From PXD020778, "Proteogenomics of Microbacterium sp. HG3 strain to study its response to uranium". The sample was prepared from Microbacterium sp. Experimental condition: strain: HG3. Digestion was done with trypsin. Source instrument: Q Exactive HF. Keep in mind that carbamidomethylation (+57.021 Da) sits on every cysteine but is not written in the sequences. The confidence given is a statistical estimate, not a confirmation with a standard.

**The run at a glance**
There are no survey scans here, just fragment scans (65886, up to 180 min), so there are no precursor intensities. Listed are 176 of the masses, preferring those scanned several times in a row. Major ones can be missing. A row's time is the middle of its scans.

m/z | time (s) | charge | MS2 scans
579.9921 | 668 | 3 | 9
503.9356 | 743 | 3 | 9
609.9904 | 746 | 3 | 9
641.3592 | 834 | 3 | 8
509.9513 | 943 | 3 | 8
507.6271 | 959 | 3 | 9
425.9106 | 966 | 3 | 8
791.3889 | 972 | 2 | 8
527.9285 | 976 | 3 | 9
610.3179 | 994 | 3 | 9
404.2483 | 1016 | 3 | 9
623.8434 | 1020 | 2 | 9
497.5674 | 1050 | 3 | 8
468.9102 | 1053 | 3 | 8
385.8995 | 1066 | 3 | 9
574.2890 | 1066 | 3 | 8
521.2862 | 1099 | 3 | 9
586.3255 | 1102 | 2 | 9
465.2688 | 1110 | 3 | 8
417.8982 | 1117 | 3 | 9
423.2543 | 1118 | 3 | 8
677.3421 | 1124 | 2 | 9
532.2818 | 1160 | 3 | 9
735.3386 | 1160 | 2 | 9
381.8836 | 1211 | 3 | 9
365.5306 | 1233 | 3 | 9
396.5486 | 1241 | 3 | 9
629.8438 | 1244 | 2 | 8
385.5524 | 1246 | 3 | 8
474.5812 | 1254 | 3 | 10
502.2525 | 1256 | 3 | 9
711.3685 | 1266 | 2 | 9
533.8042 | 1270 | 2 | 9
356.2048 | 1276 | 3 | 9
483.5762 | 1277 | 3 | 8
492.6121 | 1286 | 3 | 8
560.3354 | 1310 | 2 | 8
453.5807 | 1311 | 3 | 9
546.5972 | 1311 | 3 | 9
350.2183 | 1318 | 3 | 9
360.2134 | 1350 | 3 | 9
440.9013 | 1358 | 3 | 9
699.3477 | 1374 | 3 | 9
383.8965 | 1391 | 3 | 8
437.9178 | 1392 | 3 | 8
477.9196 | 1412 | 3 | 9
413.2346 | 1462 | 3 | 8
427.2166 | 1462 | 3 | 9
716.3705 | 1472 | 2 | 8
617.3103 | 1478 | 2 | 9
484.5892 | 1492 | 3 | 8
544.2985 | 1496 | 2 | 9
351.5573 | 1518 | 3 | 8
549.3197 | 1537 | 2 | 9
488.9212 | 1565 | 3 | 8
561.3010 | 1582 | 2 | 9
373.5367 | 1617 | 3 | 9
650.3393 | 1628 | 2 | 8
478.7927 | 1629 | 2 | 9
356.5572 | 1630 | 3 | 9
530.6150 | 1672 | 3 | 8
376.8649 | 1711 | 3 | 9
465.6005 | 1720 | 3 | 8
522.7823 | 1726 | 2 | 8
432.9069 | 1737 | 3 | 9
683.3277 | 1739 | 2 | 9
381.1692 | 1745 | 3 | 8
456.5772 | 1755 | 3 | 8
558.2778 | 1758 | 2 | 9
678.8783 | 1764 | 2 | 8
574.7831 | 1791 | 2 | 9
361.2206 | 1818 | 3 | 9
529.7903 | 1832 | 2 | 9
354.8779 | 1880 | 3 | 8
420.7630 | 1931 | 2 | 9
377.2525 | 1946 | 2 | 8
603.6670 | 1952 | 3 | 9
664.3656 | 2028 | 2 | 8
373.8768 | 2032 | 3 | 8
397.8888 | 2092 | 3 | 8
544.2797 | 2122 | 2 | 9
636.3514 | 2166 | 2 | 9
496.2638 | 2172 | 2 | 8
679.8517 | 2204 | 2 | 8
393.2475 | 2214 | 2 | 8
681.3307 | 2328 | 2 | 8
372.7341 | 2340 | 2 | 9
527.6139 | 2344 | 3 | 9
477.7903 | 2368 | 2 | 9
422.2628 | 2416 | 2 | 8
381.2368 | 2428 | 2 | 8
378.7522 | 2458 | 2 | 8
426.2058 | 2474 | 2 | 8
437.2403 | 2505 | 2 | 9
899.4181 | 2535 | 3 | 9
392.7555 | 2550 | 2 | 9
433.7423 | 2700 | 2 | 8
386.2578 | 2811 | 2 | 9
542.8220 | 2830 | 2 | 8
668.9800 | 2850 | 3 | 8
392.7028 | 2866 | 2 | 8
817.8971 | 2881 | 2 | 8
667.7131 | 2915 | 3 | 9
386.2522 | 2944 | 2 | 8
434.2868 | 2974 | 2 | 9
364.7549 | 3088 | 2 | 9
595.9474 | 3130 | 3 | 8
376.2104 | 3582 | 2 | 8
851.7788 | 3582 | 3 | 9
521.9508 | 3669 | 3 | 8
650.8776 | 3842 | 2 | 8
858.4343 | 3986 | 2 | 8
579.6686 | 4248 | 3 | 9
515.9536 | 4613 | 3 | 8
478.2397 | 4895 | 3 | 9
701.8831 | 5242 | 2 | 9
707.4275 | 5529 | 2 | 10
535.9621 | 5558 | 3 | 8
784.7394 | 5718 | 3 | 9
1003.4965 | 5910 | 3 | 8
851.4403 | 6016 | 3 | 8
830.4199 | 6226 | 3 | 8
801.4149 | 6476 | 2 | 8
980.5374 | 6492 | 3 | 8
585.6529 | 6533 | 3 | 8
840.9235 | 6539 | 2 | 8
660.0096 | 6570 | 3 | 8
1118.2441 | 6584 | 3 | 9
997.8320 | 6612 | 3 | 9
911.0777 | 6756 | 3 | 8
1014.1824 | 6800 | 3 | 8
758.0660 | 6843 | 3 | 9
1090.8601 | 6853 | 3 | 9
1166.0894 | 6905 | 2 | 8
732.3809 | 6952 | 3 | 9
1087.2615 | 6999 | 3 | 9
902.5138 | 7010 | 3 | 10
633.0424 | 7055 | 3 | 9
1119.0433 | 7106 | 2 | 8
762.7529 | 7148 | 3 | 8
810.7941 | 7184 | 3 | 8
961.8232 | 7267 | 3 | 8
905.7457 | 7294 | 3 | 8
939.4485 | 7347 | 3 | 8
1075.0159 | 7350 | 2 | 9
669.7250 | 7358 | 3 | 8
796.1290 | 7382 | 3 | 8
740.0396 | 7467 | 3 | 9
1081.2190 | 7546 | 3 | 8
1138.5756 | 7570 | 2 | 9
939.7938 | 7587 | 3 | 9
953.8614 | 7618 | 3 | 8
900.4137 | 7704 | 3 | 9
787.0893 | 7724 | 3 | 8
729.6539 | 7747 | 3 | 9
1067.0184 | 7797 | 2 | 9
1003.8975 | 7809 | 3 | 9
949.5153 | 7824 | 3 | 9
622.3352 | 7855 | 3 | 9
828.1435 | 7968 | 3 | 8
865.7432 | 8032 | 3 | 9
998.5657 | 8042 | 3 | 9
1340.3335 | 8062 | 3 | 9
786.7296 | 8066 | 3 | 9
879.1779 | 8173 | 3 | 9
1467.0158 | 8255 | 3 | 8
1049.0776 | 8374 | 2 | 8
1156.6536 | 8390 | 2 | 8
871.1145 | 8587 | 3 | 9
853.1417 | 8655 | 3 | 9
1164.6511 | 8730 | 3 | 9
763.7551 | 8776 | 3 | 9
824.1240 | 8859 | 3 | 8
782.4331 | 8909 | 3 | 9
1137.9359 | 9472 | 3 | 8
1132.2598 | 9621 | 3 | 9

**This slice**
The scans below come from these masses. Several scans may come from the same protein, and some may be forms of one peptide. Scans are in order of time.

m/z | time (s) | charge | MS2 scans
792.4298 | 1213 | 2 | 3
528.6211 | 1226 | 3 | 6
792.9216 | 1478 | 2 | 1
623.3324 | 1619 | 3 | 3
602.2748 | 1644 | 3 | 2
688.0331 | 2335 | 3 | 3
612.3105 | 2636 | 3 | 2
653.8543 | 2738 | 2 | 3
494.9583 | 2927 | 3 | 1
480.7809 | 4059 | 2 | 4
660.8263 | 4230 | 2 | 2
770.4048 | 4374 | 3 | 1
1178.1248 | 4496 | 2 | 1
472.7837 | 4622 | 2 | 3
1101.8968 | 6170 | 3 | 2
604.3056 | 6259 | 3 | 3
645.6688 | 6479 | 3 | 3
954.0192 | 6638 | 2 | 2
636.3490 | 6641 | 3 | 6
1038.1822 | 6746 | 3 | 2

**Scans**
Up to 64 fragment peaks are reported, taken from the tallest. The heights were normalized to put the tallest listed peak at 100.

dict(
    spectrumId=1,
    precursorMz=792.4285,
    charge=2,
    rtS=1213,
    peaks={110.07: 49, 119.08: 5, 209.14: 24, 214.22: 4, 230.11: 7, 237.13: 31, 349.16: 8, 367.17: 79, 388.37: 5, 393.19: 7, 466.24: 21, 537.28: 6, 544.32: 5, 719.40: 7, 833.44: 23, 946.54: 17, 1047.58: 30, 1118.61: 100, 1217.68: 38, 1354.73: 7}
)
Interpretation: TQHVATLNGTLATTR
Chance of being right: 0.99
Protein: Serine--tRNA ligase (serS, A0A4Y4B7L3, Microbacterium maritypicum)
Matched peaks:
- 719.40: y7
- 833.44: y8
- 946.54: y9
- 1047.58: y10
- 1118.61: y11
- 1217.68: y12
- 1354.73: y13
- 230.11: b2
- 367.17: b3
- 466.24: b4
- 537.28: b5
- 349.16: b3-H2O
- 209.14: HV-CO internal
- 237.13: HV internal
- 110.07: immonium H

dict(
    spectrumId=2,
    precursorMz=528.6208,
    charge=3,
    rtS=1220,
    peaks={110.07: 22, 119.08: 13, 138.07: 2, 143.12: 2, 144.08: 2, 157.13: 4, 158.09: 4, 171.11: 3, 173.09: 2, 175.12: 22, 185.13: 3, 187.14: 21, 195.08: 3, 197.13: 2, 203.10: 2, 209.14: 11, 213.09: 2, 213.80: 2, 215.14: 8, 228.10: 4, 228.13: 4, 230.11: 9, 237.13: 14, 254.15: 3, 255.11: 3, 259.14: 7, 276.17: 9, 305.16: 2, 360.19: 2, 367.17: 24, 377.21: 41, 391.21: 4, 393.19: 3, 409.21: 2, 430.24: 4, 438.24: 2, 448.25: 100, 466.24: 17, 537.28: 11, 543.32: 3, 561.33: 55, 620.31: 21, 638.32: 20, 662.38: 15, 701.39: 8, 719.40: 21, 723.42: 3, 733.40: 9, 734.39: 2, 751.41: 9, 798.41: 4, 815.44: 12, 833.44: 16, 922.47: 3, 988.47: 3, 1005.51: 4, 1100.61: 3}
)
The same neutral mass as scan 1, in a different charge state and at about the same time. Recurring here: that scan's b2, b3, b4, b5, y7 and y8.
Interpretation: TQHVATLNGTLATTR
Chance of being right: 0.99
Protein: Serine--tRNA ligase (serS, A0A4Y4B7L3, Microbacterium maritypicum)
Matched peaks:
- 175.12: y1
- 276.17: y2
- 377.21: y3
- 448.25: y4
- 561.33: y5
- 662.38: y6
- 719.40: y7
- 833.44: y8
- 230.11: b2
- 367.17: b3
- 466.24: b4
- 537.28: b5
- 638.32: b6
- 751.41: b7
- 922.47: b9
- 158.09: y1-NH3
- 259.14: y2-NH3
- 360.19: y3-NH3
- 430.24: y4-H2O
- 543.32: y5-H2O
- 701.39: y7-H2O
- 815.44: y8-H2O
- 1100.61: y11-H2O
- 213.09: b2-NH3
- 620.31: b6-H2O
- 733.40: b7-H2O
- 1005.51: b10-H2O
- 438.24: a4
- 723.42: a7
- 143.12: VA-CO internal
- 157.13: LA-CO internal
- 171.11: VA internal
- 173.09: AT internal
- 185.13: LA internal
- 187.14: TL-CO internal
- 197.13: TL-H2O internal
- 203.10: TT internal
- 209.14: HV-CO internal
- 215.14: TL internal
- 228.13: LN internal
- 237.13: HV internal
- 110.07: immonium H

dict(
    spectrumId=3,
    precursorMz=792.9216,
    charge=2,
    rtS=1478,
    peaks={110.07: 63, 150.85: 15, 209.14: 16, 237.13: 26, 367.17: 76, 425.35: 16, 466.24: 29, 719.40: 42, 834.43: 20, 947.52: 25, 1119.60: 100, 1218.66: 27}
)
Compared with scan 1, the neutral mass is about 0.99 Da heavier. Shared peaks include scan 1's b3, b4 and y7. Moved by the same mass: scan 1's y8 to 834.43, y9 to 947.52, y11 to 1119.60, y12 to 1218.66.
Interpretation: TQHVATLN[Deamidated]GTLATTR
Chance of being right: 0.90
Protein: Serine--tRNA ligase (serS, A0A4Y4B7L3, Microbacterium maritypicum)
Matched peaks:
- 719.40: y7
- 834.43: y8
- 947.52: y9
- 1119.60: y11
- 1218.66: y12
- 367.17: b3
- 466.24: b4
- 209.14: HV-CO internal
- 237.13: HV internal
- 110.07: immonium H

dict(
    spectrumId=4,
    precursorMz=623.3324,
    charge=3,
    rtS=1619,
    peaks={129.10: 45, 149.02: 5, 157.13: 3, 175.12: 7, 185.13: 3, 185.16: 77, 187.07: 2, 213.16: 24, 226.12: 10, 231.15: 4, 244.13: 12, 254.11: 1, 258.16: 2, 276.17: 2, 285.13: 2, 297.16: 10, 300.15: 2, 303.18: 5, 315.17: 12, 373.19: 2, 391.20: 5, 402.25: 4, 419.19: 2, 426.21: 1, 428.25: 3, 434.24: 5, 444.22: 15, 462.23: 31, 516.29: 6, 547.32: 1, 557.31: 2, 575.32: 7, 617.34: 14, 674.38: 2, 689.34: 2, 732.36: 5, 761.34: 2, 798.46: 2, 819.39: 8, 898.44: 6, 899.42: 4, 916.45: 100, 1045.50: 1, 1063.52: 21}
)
Interpretation: IAYSITRRYDGKPDGR
Chance of being right: 0.35
Protein: Inorganic phosphate transporter (NMQ05_10505, A0ACD4B1W1, Microbacterium maritypicum), if the peptide is right
Matched peaks:
- 175.12: y1
- 444.22: y4
- 315.17: y6 2+
- 1063.52: y9
- 185.13: b2
- 426.21: y4-H2O
- 1045.50: y9-H2O
- 157.13: a2
- 617.34: parent-H2O 3+

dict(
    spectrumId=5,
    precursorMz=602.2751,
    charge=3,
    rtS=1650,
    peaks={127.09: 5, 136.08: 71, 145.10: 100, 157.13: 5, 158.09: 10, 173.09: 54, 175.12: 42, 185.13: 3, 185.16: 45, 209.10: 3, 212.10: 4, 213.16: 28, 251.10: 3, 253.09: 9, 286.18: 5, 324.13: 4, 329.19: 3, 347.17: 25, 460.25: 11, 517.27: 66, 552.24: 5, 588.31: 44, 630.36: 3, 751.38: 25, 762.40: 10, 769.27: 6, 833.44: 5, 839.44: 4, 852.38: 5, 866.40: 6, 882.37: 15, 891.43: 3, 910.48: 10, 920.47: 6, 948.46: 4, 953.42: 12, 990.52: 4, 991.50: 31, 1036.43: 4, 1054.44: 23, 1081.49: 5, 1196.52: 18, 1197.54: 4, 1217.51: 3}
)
Interpretation: TALADHDQSDYAGLGDR
Chance of being right: 0.99
Matched peaks:
- 175.12: y1
- 347.17: y3
- 460.25: y4
- 517.27: y5
- 588.31: y6
- 751.38: y7
- 866.40: y8
- 953.42: y9
- 1081.49: y10
- 1196.52: y11
- 173.09: b2
- 286.18: b3
- 852.38: b8
- 1054.44: b10
- 1217.51: b11
- 158.09: y1-NH3
- 1036.43: b10-H2O
- 145.10: a2
- 157.13: AL-CO internal
- 185.13: AL internal
- 253.09: DH internal
- 324.13: ADH internal
- 136.08: immonium Y

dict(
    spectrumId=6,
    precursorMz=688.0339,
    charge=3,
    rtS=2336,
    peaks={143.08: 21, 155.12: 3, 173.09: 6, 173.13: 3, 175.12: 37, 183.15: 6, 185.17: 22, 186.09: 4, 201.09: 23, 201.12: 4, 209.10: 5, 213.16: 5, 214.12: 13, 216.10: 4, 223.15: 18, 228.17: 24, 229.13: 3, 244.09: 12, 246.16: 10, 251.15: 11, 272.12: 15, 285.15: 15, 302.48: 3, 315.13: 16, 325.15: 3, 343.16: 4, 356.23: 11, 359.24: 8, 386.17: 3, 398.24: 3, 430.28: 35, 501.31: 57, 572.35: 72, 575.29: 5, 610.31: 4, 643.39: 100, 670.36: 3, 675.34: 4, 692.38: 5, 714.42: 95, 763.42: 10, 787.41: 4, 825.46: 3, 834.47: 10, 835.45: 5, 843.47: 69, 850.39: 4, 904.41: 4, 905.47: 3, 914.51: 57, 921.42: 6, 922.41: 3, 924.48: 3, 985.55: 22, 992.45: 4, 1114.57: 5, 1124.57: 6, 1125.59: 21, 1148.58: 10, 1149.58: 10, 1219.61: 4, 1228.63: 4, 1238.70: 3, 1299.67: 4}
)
Interpretation: VKQAQHAANEAAEAAAAALAR
Chance of being right: 0.99
Protein: Serine--tRNA ligase (serS, A0A4Y4B7L3, Microbacterium maritypicum)
Matched peaks:
- 175.12: y1
- 246.16: y2
- 359.24: y3
- 430.28: y4
- 501.31: y5
- 572.35: y6
- 643.39: y7
- 714.42: y8
- 843.47: y9
- 914.51: y10
- 985.55: y11
- 1114.57: y12
- 1228.63: y13
- 1299.67: y14
- 228.17: b2
- 356.23: b3
- 692.38: b6
- 763.42: b7
- 834.47: b8
- 1148.58: b11
- 1219.61: b12
- 610.31: b12 2+
- 229.13: y2-NH3
- 825.46: y9-H2O
- 143.08: AA internal
- 173.09: EA-CO internal
- 186.09: AN internal
- 201.09: EA internal
- 209.10: HA internal
- 214.12: AAA internal
- 216.10: NE-CO internal
- 244.09: NE internal
- 272.12: EAA internal
- 285.15: AAAA internal
- 315.13: ANE internal
- 343.16: AAEA internal
- 386.17: AANE internal
- 1149.58: b11 13C

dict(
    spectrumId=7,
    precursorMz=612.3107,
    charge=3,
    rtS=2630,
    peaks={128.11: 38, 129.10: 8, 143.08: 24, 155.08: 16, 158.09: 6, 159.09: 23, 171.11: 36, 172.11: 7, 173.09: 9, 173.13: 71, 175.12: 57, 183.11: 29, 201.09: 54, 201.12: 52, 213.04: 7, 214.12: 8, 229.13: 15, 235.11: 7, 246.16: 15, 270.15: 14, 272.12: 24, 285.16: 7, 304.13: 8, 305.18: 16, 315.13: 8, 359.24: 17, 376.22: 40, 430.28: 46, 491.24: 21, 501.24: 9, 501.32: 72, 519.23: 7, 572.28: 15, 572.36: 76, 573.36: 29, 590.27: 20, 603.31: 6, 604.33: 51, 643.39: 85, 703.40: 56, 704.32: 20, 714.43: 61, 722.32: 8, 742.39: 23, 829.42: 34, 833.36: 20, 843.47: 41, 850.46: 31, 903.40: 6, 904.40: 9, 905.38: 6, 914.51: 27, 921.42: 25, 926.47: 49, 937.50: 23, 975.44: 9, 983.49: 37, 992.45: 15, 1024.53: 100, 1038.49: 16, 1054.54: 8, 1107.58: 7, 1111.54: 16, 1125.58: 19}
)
Compared with scan 6, this peptide measures about 227.17 Da lighter. Shared peaks include that scan's y3, y4, y5, y6, y7, y8, y9 and y10. Shifted by that mass: scan 6's b11 to 921.42 (b9 here), b12 to 992.45 (b10 here).
Interpretation: QAQHAANEAAEAAAAALAR
Chance of being right: 0.99
Protein: Serine--tRNA ligase (serS, A0A4Y4B7L3, Microbacterium maritypicum)
Matched peaks:
- 175.12: y1
- 246.16: y2
- 359.24: y3
- 430.28: y4
- 501.32: y5
- 572.36: y6
- 643.39: y7
- 714.43: y8
- 843.47: y9
- 914.51: y10
- 921.42: b9
- 992.45: b10
- 158.09: y1-NH3
- 229.13: y2-NH3
- 519.23: b5-NH3
- 590.27: b6-NH3
- 833.36: b8-NH3
- 903.40: b9-H2O
- 904.40: b9-NH3
- 975.44: b10-NH3
- 172.11: a2
- 214.12: AAA internal
- 272.12: EAA internal
- 285.16: AAAA internal
- 315.13: ANE internal
Likely also present: VTSSFVLDAGTK/2 at m/z 612.83, with b2 201.12, y3 305.18, y4 376.22, y5 491.24, y6 604.33, y7 703.40, y9 937.50, y10 1024.53, y11 1125.58

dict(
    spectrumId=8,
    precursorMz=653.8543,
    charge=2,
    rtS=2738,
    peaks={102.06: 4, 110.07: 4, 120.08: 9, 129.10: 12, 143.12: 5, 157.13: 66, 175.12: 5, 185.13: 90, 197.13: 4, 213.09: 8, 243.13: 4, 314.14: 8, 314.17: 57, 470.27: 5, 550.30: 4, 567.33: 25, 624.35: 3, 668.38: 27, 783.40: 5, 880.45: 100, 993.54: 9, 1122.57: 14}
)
Interpretation: AIELPDTPPPTR
Chance of being right: 0.99
Protein: Inorganic phosphate transporter (NMQ05_10505, A0ACD4B1W1, Microbacterium maritypicum)
Matched peaks:
- 175.12: y1
- 470.27: y4
- 567.33: y5
- 668.38: y6
- 783.40: y7
- 880.45: y8
- 993.54: y9
- 1122.57: y10
- 185.13: b2
- 314.17: b3
- 550.30: y5-NH3
- 157.13: a2
- 213.09: PD internal
- 243.13: IE internal
- 314.14: PDT internal
- 102.06: immonium E

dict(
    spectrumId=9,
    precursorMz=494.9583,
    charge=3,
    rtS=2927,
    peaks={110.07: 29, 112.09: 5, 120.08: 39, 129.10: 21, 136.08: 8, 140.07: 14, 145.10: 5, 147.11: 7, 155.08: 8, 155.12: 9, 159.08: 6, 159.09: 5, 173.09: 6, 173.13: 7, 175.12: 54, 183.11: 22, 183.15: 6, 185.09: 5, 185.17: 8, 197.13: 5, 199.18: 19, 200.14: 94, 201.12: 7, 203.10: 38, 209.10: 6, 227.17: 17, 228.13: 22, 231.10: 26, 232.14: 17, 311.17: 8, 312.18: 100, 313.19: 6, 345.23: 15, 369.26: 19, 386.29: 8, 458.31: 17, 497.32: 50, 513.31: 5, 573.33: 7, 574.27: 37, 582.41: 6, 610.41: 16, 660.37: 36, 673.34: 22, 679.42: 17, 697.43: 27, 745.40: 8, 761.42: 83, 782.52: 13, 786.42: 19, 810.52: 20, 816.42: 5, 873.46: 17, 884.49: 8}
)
Interpretation: RIVQISLVFDHR
Chance of being right: 0.75
Competing matches: RIVQLSLVFDHR (confidence 0.25)
The I/L forms fit the peaks equally well.
Matched peaks (best match):
- 175.12: y1
- 312.18: y2
- 574.27: y4
- 673.34: y5
- 786.42: y6
- 873.46: y7
- 369.26: b3
- 497.32: b4
- 610.41: b5
- 697.43: b6
- 810.52: b7
- 679.42: b6-H2O
- 582.41: a5
- 782.52: a7
- 173.13: IS-CO internal
- 183.11: IS-H2O internal
- 201.12: IS internal
- 110.07: immonium H
- 112.09: immonium R-NH3
- 120.08: immonium F
Likely also present: NLTSDLIGR/2 at m/z 494.77, with b2 228.13, y2 232.14, y3 345.23, y4 458.31, y5 573.33, y6 660.37, y7 761.42

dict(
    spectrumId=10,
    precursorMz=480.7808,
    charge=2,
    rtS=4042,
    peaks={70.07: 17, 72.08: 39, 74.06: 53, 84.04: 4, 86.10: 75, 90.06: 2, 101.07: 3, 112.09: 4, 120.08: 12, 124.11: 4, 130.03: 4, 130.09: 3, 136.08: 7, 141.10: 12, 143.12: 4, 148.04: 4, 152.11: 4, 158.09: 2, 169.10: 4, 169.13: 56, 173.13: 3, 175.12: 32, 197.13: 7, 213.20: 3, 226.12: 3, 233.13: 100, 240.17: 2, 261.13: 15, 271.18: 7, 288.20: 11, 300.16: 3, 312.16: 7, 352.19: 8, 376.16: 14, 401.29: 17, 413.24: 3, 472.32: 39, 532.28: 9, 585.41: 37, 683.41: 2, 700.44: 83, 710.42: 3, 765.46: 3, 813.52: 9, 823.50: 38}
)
Interpretation: M[Oxidation]IDLALLR
Chance of being right: 0.99
Protein: Serine--tRNA ligase (serS, A0A4Y4B7L3, Microbacterium maritypicum)
Matched peaks:
- 175.12: y1
- 288.20: y2
- 401.29: y3
- 472.32: y4
- 585.41: y5
- 700.44: y6
- 813.52: y7
- 261.13: b2
- 376.16: b3
- 158.09: y1-NH3
- 271.18: y2-NH3
- 683.41: y6-NH3
- 197.13: b2-CH4SO
- 312.16: b3-CH4SO
- 233.13: a2
- 300.16: DLA internal
- 413.24: IDLA internal
- 86.10: immonium L/I
- 112.09: immonium R-NH3

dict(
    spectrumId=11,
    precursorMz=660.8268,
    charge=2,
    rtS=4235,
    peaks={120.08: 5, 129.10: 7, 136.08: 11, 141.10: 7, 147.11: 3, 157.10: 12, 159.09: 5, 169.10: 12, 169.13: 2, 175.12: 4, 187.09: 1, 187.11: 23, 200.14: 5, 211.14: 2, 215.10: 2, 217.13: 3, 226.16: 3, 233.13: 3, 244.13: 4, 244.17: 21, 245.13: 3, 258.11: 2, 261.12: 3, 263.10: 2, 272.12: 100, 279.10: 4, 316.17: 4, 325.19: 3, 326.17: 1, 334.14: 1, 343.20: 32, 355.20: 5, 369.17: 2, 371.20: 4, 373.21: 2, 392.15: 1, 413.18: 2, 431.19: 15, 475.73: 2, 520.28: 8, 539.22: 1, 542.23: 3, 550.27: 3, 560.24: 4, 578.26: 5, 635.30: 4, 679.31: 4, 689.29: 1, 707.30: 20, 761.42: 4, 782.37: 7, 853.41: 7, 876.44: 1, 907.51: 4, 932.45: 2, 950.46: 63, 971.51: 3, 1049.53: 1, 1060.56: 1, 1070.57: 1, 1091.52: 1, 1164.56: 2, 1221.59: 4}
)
Interpretation: VGDVPAFDFEPK
Chance of being right: 0.99
Protein: Serine--tRNA ligase (serS, A0A4Y4B7L3, Microbacterium maritypicum)
Matched peaks:
- 147.11: y1
- 244.17: y2
- 373.21: y3
- 520.28: y4
- 635.30: y5
- 782.37: y6
- 853.41: y7
- 950.46: y8
- 475.73: y8 2+
- 1049.53: y9
- 1164.56: y10
- 1221.59: y11
- 157.10: b2
- 272.12: b3
- 371.20: b4
- 226.16: y2-H2O
- 355.20: y3-H2O
- 932.45: y8-H2O
- 129.10: a2
- 244.13: a3
- 343.20: a4
- 141.10: PA-CO internal
- 169.10: PA internal
- 187.11: DV-CO internal
- 215.10: DV internal
- 263.10: FD internal
- 316.17: PAF internal
- 334.14: AFD internal
- 369.17: GDVP internal
- 392.15: DFE internal
- 431.19: PAFD internal
- 539.22: FDFE internal
- 578.26: PAFDF internal
- 707.30: PAFDFE internal
- 120.08: immonium F

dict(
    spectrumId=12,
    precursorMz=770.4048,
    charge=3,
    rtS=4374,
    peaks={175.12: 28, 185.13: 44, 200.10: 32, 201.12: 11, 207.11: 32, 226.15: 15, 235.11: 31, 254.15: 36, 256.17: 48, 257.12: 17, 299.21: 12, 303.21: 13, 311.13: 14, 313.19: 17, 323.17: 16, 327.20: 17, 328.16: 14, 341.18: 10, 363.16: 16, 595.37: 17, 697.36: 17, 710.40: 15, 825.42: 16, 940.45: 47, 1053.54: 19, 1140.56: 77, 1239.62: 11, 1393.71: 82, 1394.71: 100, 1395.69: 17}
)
Interpretation: YAQQALAAVPGVSLDDDAVHLR
Chance of being right: 0.99
Matched peaks:
- 175.12: y1
- 595.37: y5
- 710.40: y6
- 825.42: y7
- 940.45: y8
- 1053.54: y9
- 1140.56: y10
- 1239.62: y11
- 1393.71: y13
- 697.36: y13 2+
- 235.11: b2
- 363.16: b3
- 207.11: a2
- 185.13: AL internal
- 200.10: AQ internal
- 201.12: SL internal
- 254.15: VPG internal
- 256.17: ALA internal
- 257.12: QQ internal
- 313.19: QAL internal
- 327.20: ALAA internal
- 328.16: AQQ internal
- 341.18: PGVS internal
- 1394.71: y13 13C

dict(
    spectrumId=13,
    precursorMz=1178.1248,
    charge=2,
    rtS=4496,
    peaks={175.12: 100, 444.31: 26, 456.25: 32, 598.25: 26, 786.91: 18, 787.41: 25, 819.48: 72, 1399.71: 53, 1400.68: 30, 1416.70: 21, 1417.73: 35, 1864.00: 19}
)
Interpretation: IENVVIDGVPAGGEADFVELRR
Chance of being right: 0.90
Protein: Serine--tRNA ligase (serS, A0A4Y4B7L3, Microbacterium maritypicum)
Matched peaks:
- 175.12: y1
- 444.31: y3
- 819.48: y6
- 1416.70: y13
- 786.91: y15 2+
- 456.25: b4
- 1399.71: y13-NH3
- 787.41: y15 2+ 13C

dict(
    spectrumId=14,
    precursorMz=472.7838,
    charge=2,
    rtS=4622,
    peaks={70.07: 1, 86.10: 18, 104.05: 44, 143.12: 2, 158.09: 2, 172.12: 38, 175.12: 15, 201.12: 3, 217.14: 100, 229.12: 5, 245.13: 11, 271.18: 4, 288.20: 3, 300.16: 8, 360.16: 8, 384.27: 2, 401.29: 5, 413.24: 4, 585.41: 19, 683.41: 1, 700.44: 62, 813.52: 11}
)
Compared with scan 10, the neutral mass is about 15.99 Da lighter. Shared peaks include scan 10's y1, y2, y3, y5, y6 and y7. Moved by the same mass: scan 10's b2 to 245.13, b3 to 360.16.
Interpretation: MIDLALLR
Chance of being right: 0.99
Protein: Serine--tRNA ligase (serS, A0A4Y4B7L3, Microbacterium maritypicum)
Matched peaks:
- 175.12: y1
- 288.20: y2
- 401.29: y3
- 585.41: y5
- 700.44: y6
- 813.52: y7
- 245.13: b2
- 360.16: b3
- 158.09: y1-NH3
- 271.18: y2-NH3
- 683.41: y6-NH3
- 217.14: a2
- 201.12: ID-CO internal
- 229.12: ID internal
- 300.16: DLA internal
- 413.24: IDLA internal
- 86.10: immonium L/I
- 104.05: immonium M

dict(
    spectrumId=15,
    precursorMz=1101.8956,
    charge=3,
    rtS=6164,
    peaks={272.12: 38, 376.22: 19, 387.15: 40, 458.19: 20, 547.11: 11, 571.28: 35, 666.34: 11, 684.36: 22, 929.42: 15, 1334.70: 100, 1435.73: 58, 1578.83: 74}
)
Interpretation: IDDGVALIADGADSAILDGPLDELRDHAVTQK
Chance of being right: 0.60
Matched peaks:
- 376.22: y3
- 1578.83: y14
- 571.28: b6
- 684.36: b7
- 666.34: b7-H2O
- 272.12: DGV internal
- 387.15: DDGV internal

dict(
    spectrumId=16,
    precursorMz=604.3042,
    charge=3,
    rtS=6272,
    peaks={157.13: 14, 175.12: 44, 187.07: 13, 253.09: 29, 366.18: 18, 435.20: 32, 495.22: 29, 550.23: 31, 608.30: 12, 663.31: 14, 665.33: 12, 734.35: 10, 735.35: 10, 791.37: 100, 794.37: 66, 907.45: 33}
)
Interpretation: DHLELGELLGAIDMER
Chance of being right: 0.65
Competing matches: DHLEIGEILGAIDMER (confidence 0.20); DHLEIGELLGAIDMER (confidence 0.10)
The I/L forms fit the peaks equally well.
Protein: Serine--tRNA ligase (serS, A0A4Y4B7L3, Microbacterium maritypicum)
Matched peaks (best match):
- 175.12: y1
- 435.20: y3
- 550.23: y4
- 663.31: y5
- 734.35: y6
- 791.37: y7
- 253.09: b2
- 366.18: b3
- 495.22: b4
- 608.30: b5
- 665.33: b6
- 794.37: b7
- 907.45: b8
- 187.07: GE internal

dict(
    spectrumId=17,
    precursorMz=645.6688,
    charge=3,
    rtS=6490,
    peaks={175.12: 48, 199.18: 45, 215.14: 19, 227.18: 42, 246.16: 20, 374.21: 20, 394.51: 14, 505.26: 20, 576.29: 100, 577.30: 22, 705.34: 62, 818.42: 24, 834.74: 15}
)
Interpretation: ILLDSLDFAEIEAMQAR
Chance of being right: 0.99
Matched peaks:
- 175.12: y1
- 246.16: y2
- 374.21: y3
- 505.26: y4
- 576.29: y5
- 705.34: y6
- 818.42: y7
- 227.18: b2
- 199.18: a2

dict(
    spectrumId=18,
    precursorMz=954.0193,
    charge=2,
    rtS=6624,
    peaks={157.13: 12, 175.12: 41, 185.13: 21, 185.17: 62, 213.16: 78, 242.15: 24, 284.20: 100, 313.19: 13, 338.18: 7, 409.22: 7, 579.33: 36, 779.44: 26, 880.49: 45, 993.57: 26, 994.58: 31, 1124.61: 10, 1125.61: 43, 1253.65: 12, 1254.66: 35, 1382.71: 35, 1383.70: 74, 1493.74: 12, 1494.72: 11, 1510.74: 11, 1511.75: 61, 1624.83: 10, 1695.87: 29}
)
Interpretation: LVALQEEMLTSLGLAYR
Chance of being right: 0.99
Protein: Serine--tRNA ligase (serS, A0A4Y4B7L3, Microbacterium maritypicum)
Matched peaks:
- 175.12: y1
- 338.18: y2
- 409.22: y3
- 579.33: y5
- 779.44: y7
- 880.49: y8
- 993.57: y9
- 1124.61: y10
- 1253.65: y11
- 1382.71: y12
- 1510.74: y13
- 213.16: b2
- 284.20: b3
- 1493.74: y13-NH3
- 185.17: a2
- 157.13: AL-CO internal
- 185.13: AL internal
- 242.15: LQ internal
- 313.19: ALQ internal
- 994.58: y9 13C

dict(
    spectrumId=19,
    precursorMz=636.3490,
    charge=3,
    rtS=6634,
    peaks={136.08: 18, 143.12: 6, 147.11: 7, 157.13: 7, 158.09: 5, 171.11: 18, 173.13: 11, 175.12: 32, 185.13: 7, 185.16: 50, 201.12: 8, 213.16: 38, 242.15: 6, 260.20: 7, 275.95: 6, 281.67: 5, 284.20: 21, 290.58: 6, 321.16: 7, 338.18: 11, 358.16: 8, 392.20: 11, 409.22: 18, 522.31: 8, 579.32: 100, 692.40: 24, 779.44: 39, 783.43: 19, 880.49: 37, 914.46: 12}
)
Same neutral mass as scan 18, in a different charge state and at about the same time. The peaks in common include scan 18's b2, b3, y1, y2, y3, y5, y7 and y8.
Interpretation: LVALQEEMLTSLGLAYR
Chance of being right: 0.99
Protein: Serine--tRNA ligase (serS, A0A4Y4B7L3, Microbacterium maritypicum)
Matched peaks:
- 175.12: y1
- 338.18: y2
- 409.22: y3
- 522.31: y4
- 579.32: y5
- 692.40: y6
- 779.44: y7
- 880.49: y8
- 213.16: b2
- 284.20: b3
- 783.43: b7
- 914.46: b8
- 158.09: y1-NH3
- 321.16: y2-NH3
- 392.20: y3-NH3
- 185.16: a2
- 143.12: VA-CO internal
- 157.13: AL-CO internal
- 171.11: VA internal
- 173.13: SL-CO internal
- 185.13: AL internal
- 201.12: SL internal
- 242.15: LQ internal
- 136.08: immonium Y

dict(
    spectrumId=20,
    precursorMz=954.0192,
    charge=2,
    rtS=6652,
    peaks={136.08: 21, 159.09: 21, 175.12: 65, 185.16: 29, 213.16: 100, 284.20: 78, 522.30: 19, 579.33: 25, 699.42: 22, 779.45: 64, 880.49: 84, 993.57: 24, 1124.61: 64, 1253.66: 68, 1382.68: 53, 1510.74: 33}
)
Same precursor as scan 18 and at about the same time. The peaks in common include scan 18's y5, y7, y8, y9, y10, y11, y12 and y13.
Interpretation: LVALQEEMLTSLGLAYR
Chance of being right: 0.99
Protein: Serine--tRNA ligase (serS, A0A4Y4B7L3, Microbacterium maritypicum)
Matched peaks:
- 175.12: y1
- 522.30: y4
- 579.33: y5
- 779.45: y7
- 880.49: y8
- 993.57: y9
- 1124.61: y10
- 1253.66: y11
- 1382.68: y12
- 1510.74: y13
- 213.16: b2
- 284.20: b3
- 185.16: a2
- 136.08: immonium Y

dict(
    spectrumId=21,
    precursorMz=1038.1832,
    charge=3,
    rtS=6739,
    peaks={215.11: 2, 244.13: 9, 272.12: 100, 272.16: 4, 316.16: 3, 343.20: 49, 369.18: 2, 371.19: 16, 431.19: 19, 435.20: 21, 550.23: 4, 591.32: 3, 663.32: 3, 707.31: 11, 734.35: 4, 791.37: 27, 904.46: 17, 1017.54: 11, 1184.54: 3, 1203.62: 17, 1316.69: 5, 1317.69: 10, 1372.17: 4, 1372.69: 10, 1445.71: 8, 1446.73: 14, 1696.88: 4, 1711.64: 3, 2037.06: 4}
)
Interpretation: VGDVPAFDFEPKDHLELGELLGAIDMER
Chance of being right: 0.90
Protein: Serine--tRNA ligase (serS, A0A4Y4B7L3, Microbacterium maritypicum)
Matched peaks:
- 435.20: y3
- 550.23: y4
- 663.32: y5
- 734.35: y6
- 791.37: y7
- 904.46: y8
- 1017.54: y9
- 1316.69: y12
- 272.12: b3
- 371.19: b4
- 244.13: a3
- 343.20: a4
- 316.16: PAF internal
- 369.18: GDVP internal
- 431.19: PAFD internal
- 707.31: PAFDFE internal

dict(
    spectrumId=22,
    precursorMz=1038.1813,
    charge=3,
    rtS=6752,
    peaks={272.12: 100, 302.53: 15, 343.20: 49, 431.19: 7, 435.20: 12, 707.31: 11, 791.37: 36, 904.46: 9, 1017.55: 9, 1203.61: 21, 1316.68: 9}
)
Same precursor as scan 21 and at about the same time. Recurring here: that scan's b3, y3, y7, y8 and y9.
Interpretation: VGDVPAFDFEPKDHLELGELLGAIDMER
Chance of being right: 0.90
Protein: Serine--tRNA ligase (serS, A0A4Y4B7L3, Microbacterium maritypicum)
Matched peaks:
- 435.20: y3
- 791.37: y7
- 904.46: y8
- 1017.55: y9
- 1203.61: y11
- 272.12: b3

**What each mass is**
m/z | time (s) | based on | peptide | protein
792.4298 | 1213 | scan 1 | TQHVATLNGTLATTR | serS
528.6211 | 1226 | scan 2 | TQHVATLNGTLATTR | serS
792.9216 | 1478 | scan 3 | TQHVATLN[Deamidated]GTLATTR | serS
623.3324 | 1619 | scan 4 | IAYSITRRYDGKPDGR (only a guess) | Inorganic phosphate transporter (A0ACD4B1W1), if the peptide is right
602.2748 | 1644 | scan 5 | TALADHDQSDYAGLGDR | -
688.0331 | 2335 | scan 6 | VKQAQHAANEAAEAAAAALAR | serS
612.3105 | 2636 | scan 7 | QAQHAANEAAEAAAAALAR | serS
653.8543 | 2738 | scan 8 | AIELPDTPPPTR | Inorganic phosphate transporter (A0ACD4B1W1)
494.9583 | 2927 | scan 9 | RIVQISLVFDHR (I or L uncertain) | -
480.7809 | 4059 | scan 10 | M[Oxidation]IDLALLR | serS
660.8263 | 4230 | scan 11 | VGDVPAFDFEPK | serS
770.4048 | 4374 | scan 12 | YAQQALAAVPGVSLDDDAVHLR | -
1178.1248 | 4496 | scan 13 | IENVVIDGVPAGGEADFVELRR | serS
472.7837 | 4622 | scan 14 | MIDLALLR | serS
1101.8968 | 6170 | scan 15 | IDDGVALIADGADSAILDGPLDELRDHAVTQK (uncertain) | -
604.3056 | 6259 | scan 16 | DHLELGELLGAIDMER (I or L uncertain) | serS
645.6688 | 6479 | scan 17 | ILLDSLDFAEIEAMQAR | -
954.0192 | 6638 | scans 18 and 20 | LVALQEEMLTSLGLAYR | serS
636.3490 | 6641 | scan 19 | LVALQEEMLTSLGLAYR | serS
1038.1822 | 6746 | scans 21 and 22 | VGDVPAFDFEPKDHLELGELLGAIDMER | serS

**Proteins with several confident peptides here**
- Scans 1, 2, 3, 6, 7, 10, 11, 13, 14, 16, 18, 19, 20, 21 and 22: 9 peptides of Serine--tRNA ligase (serS, A0A4Y4B7L3, Microbacterium maritypicum). These scans cover residues 1-8, 81-151, 299-315 and 382-396 of its 438 residues.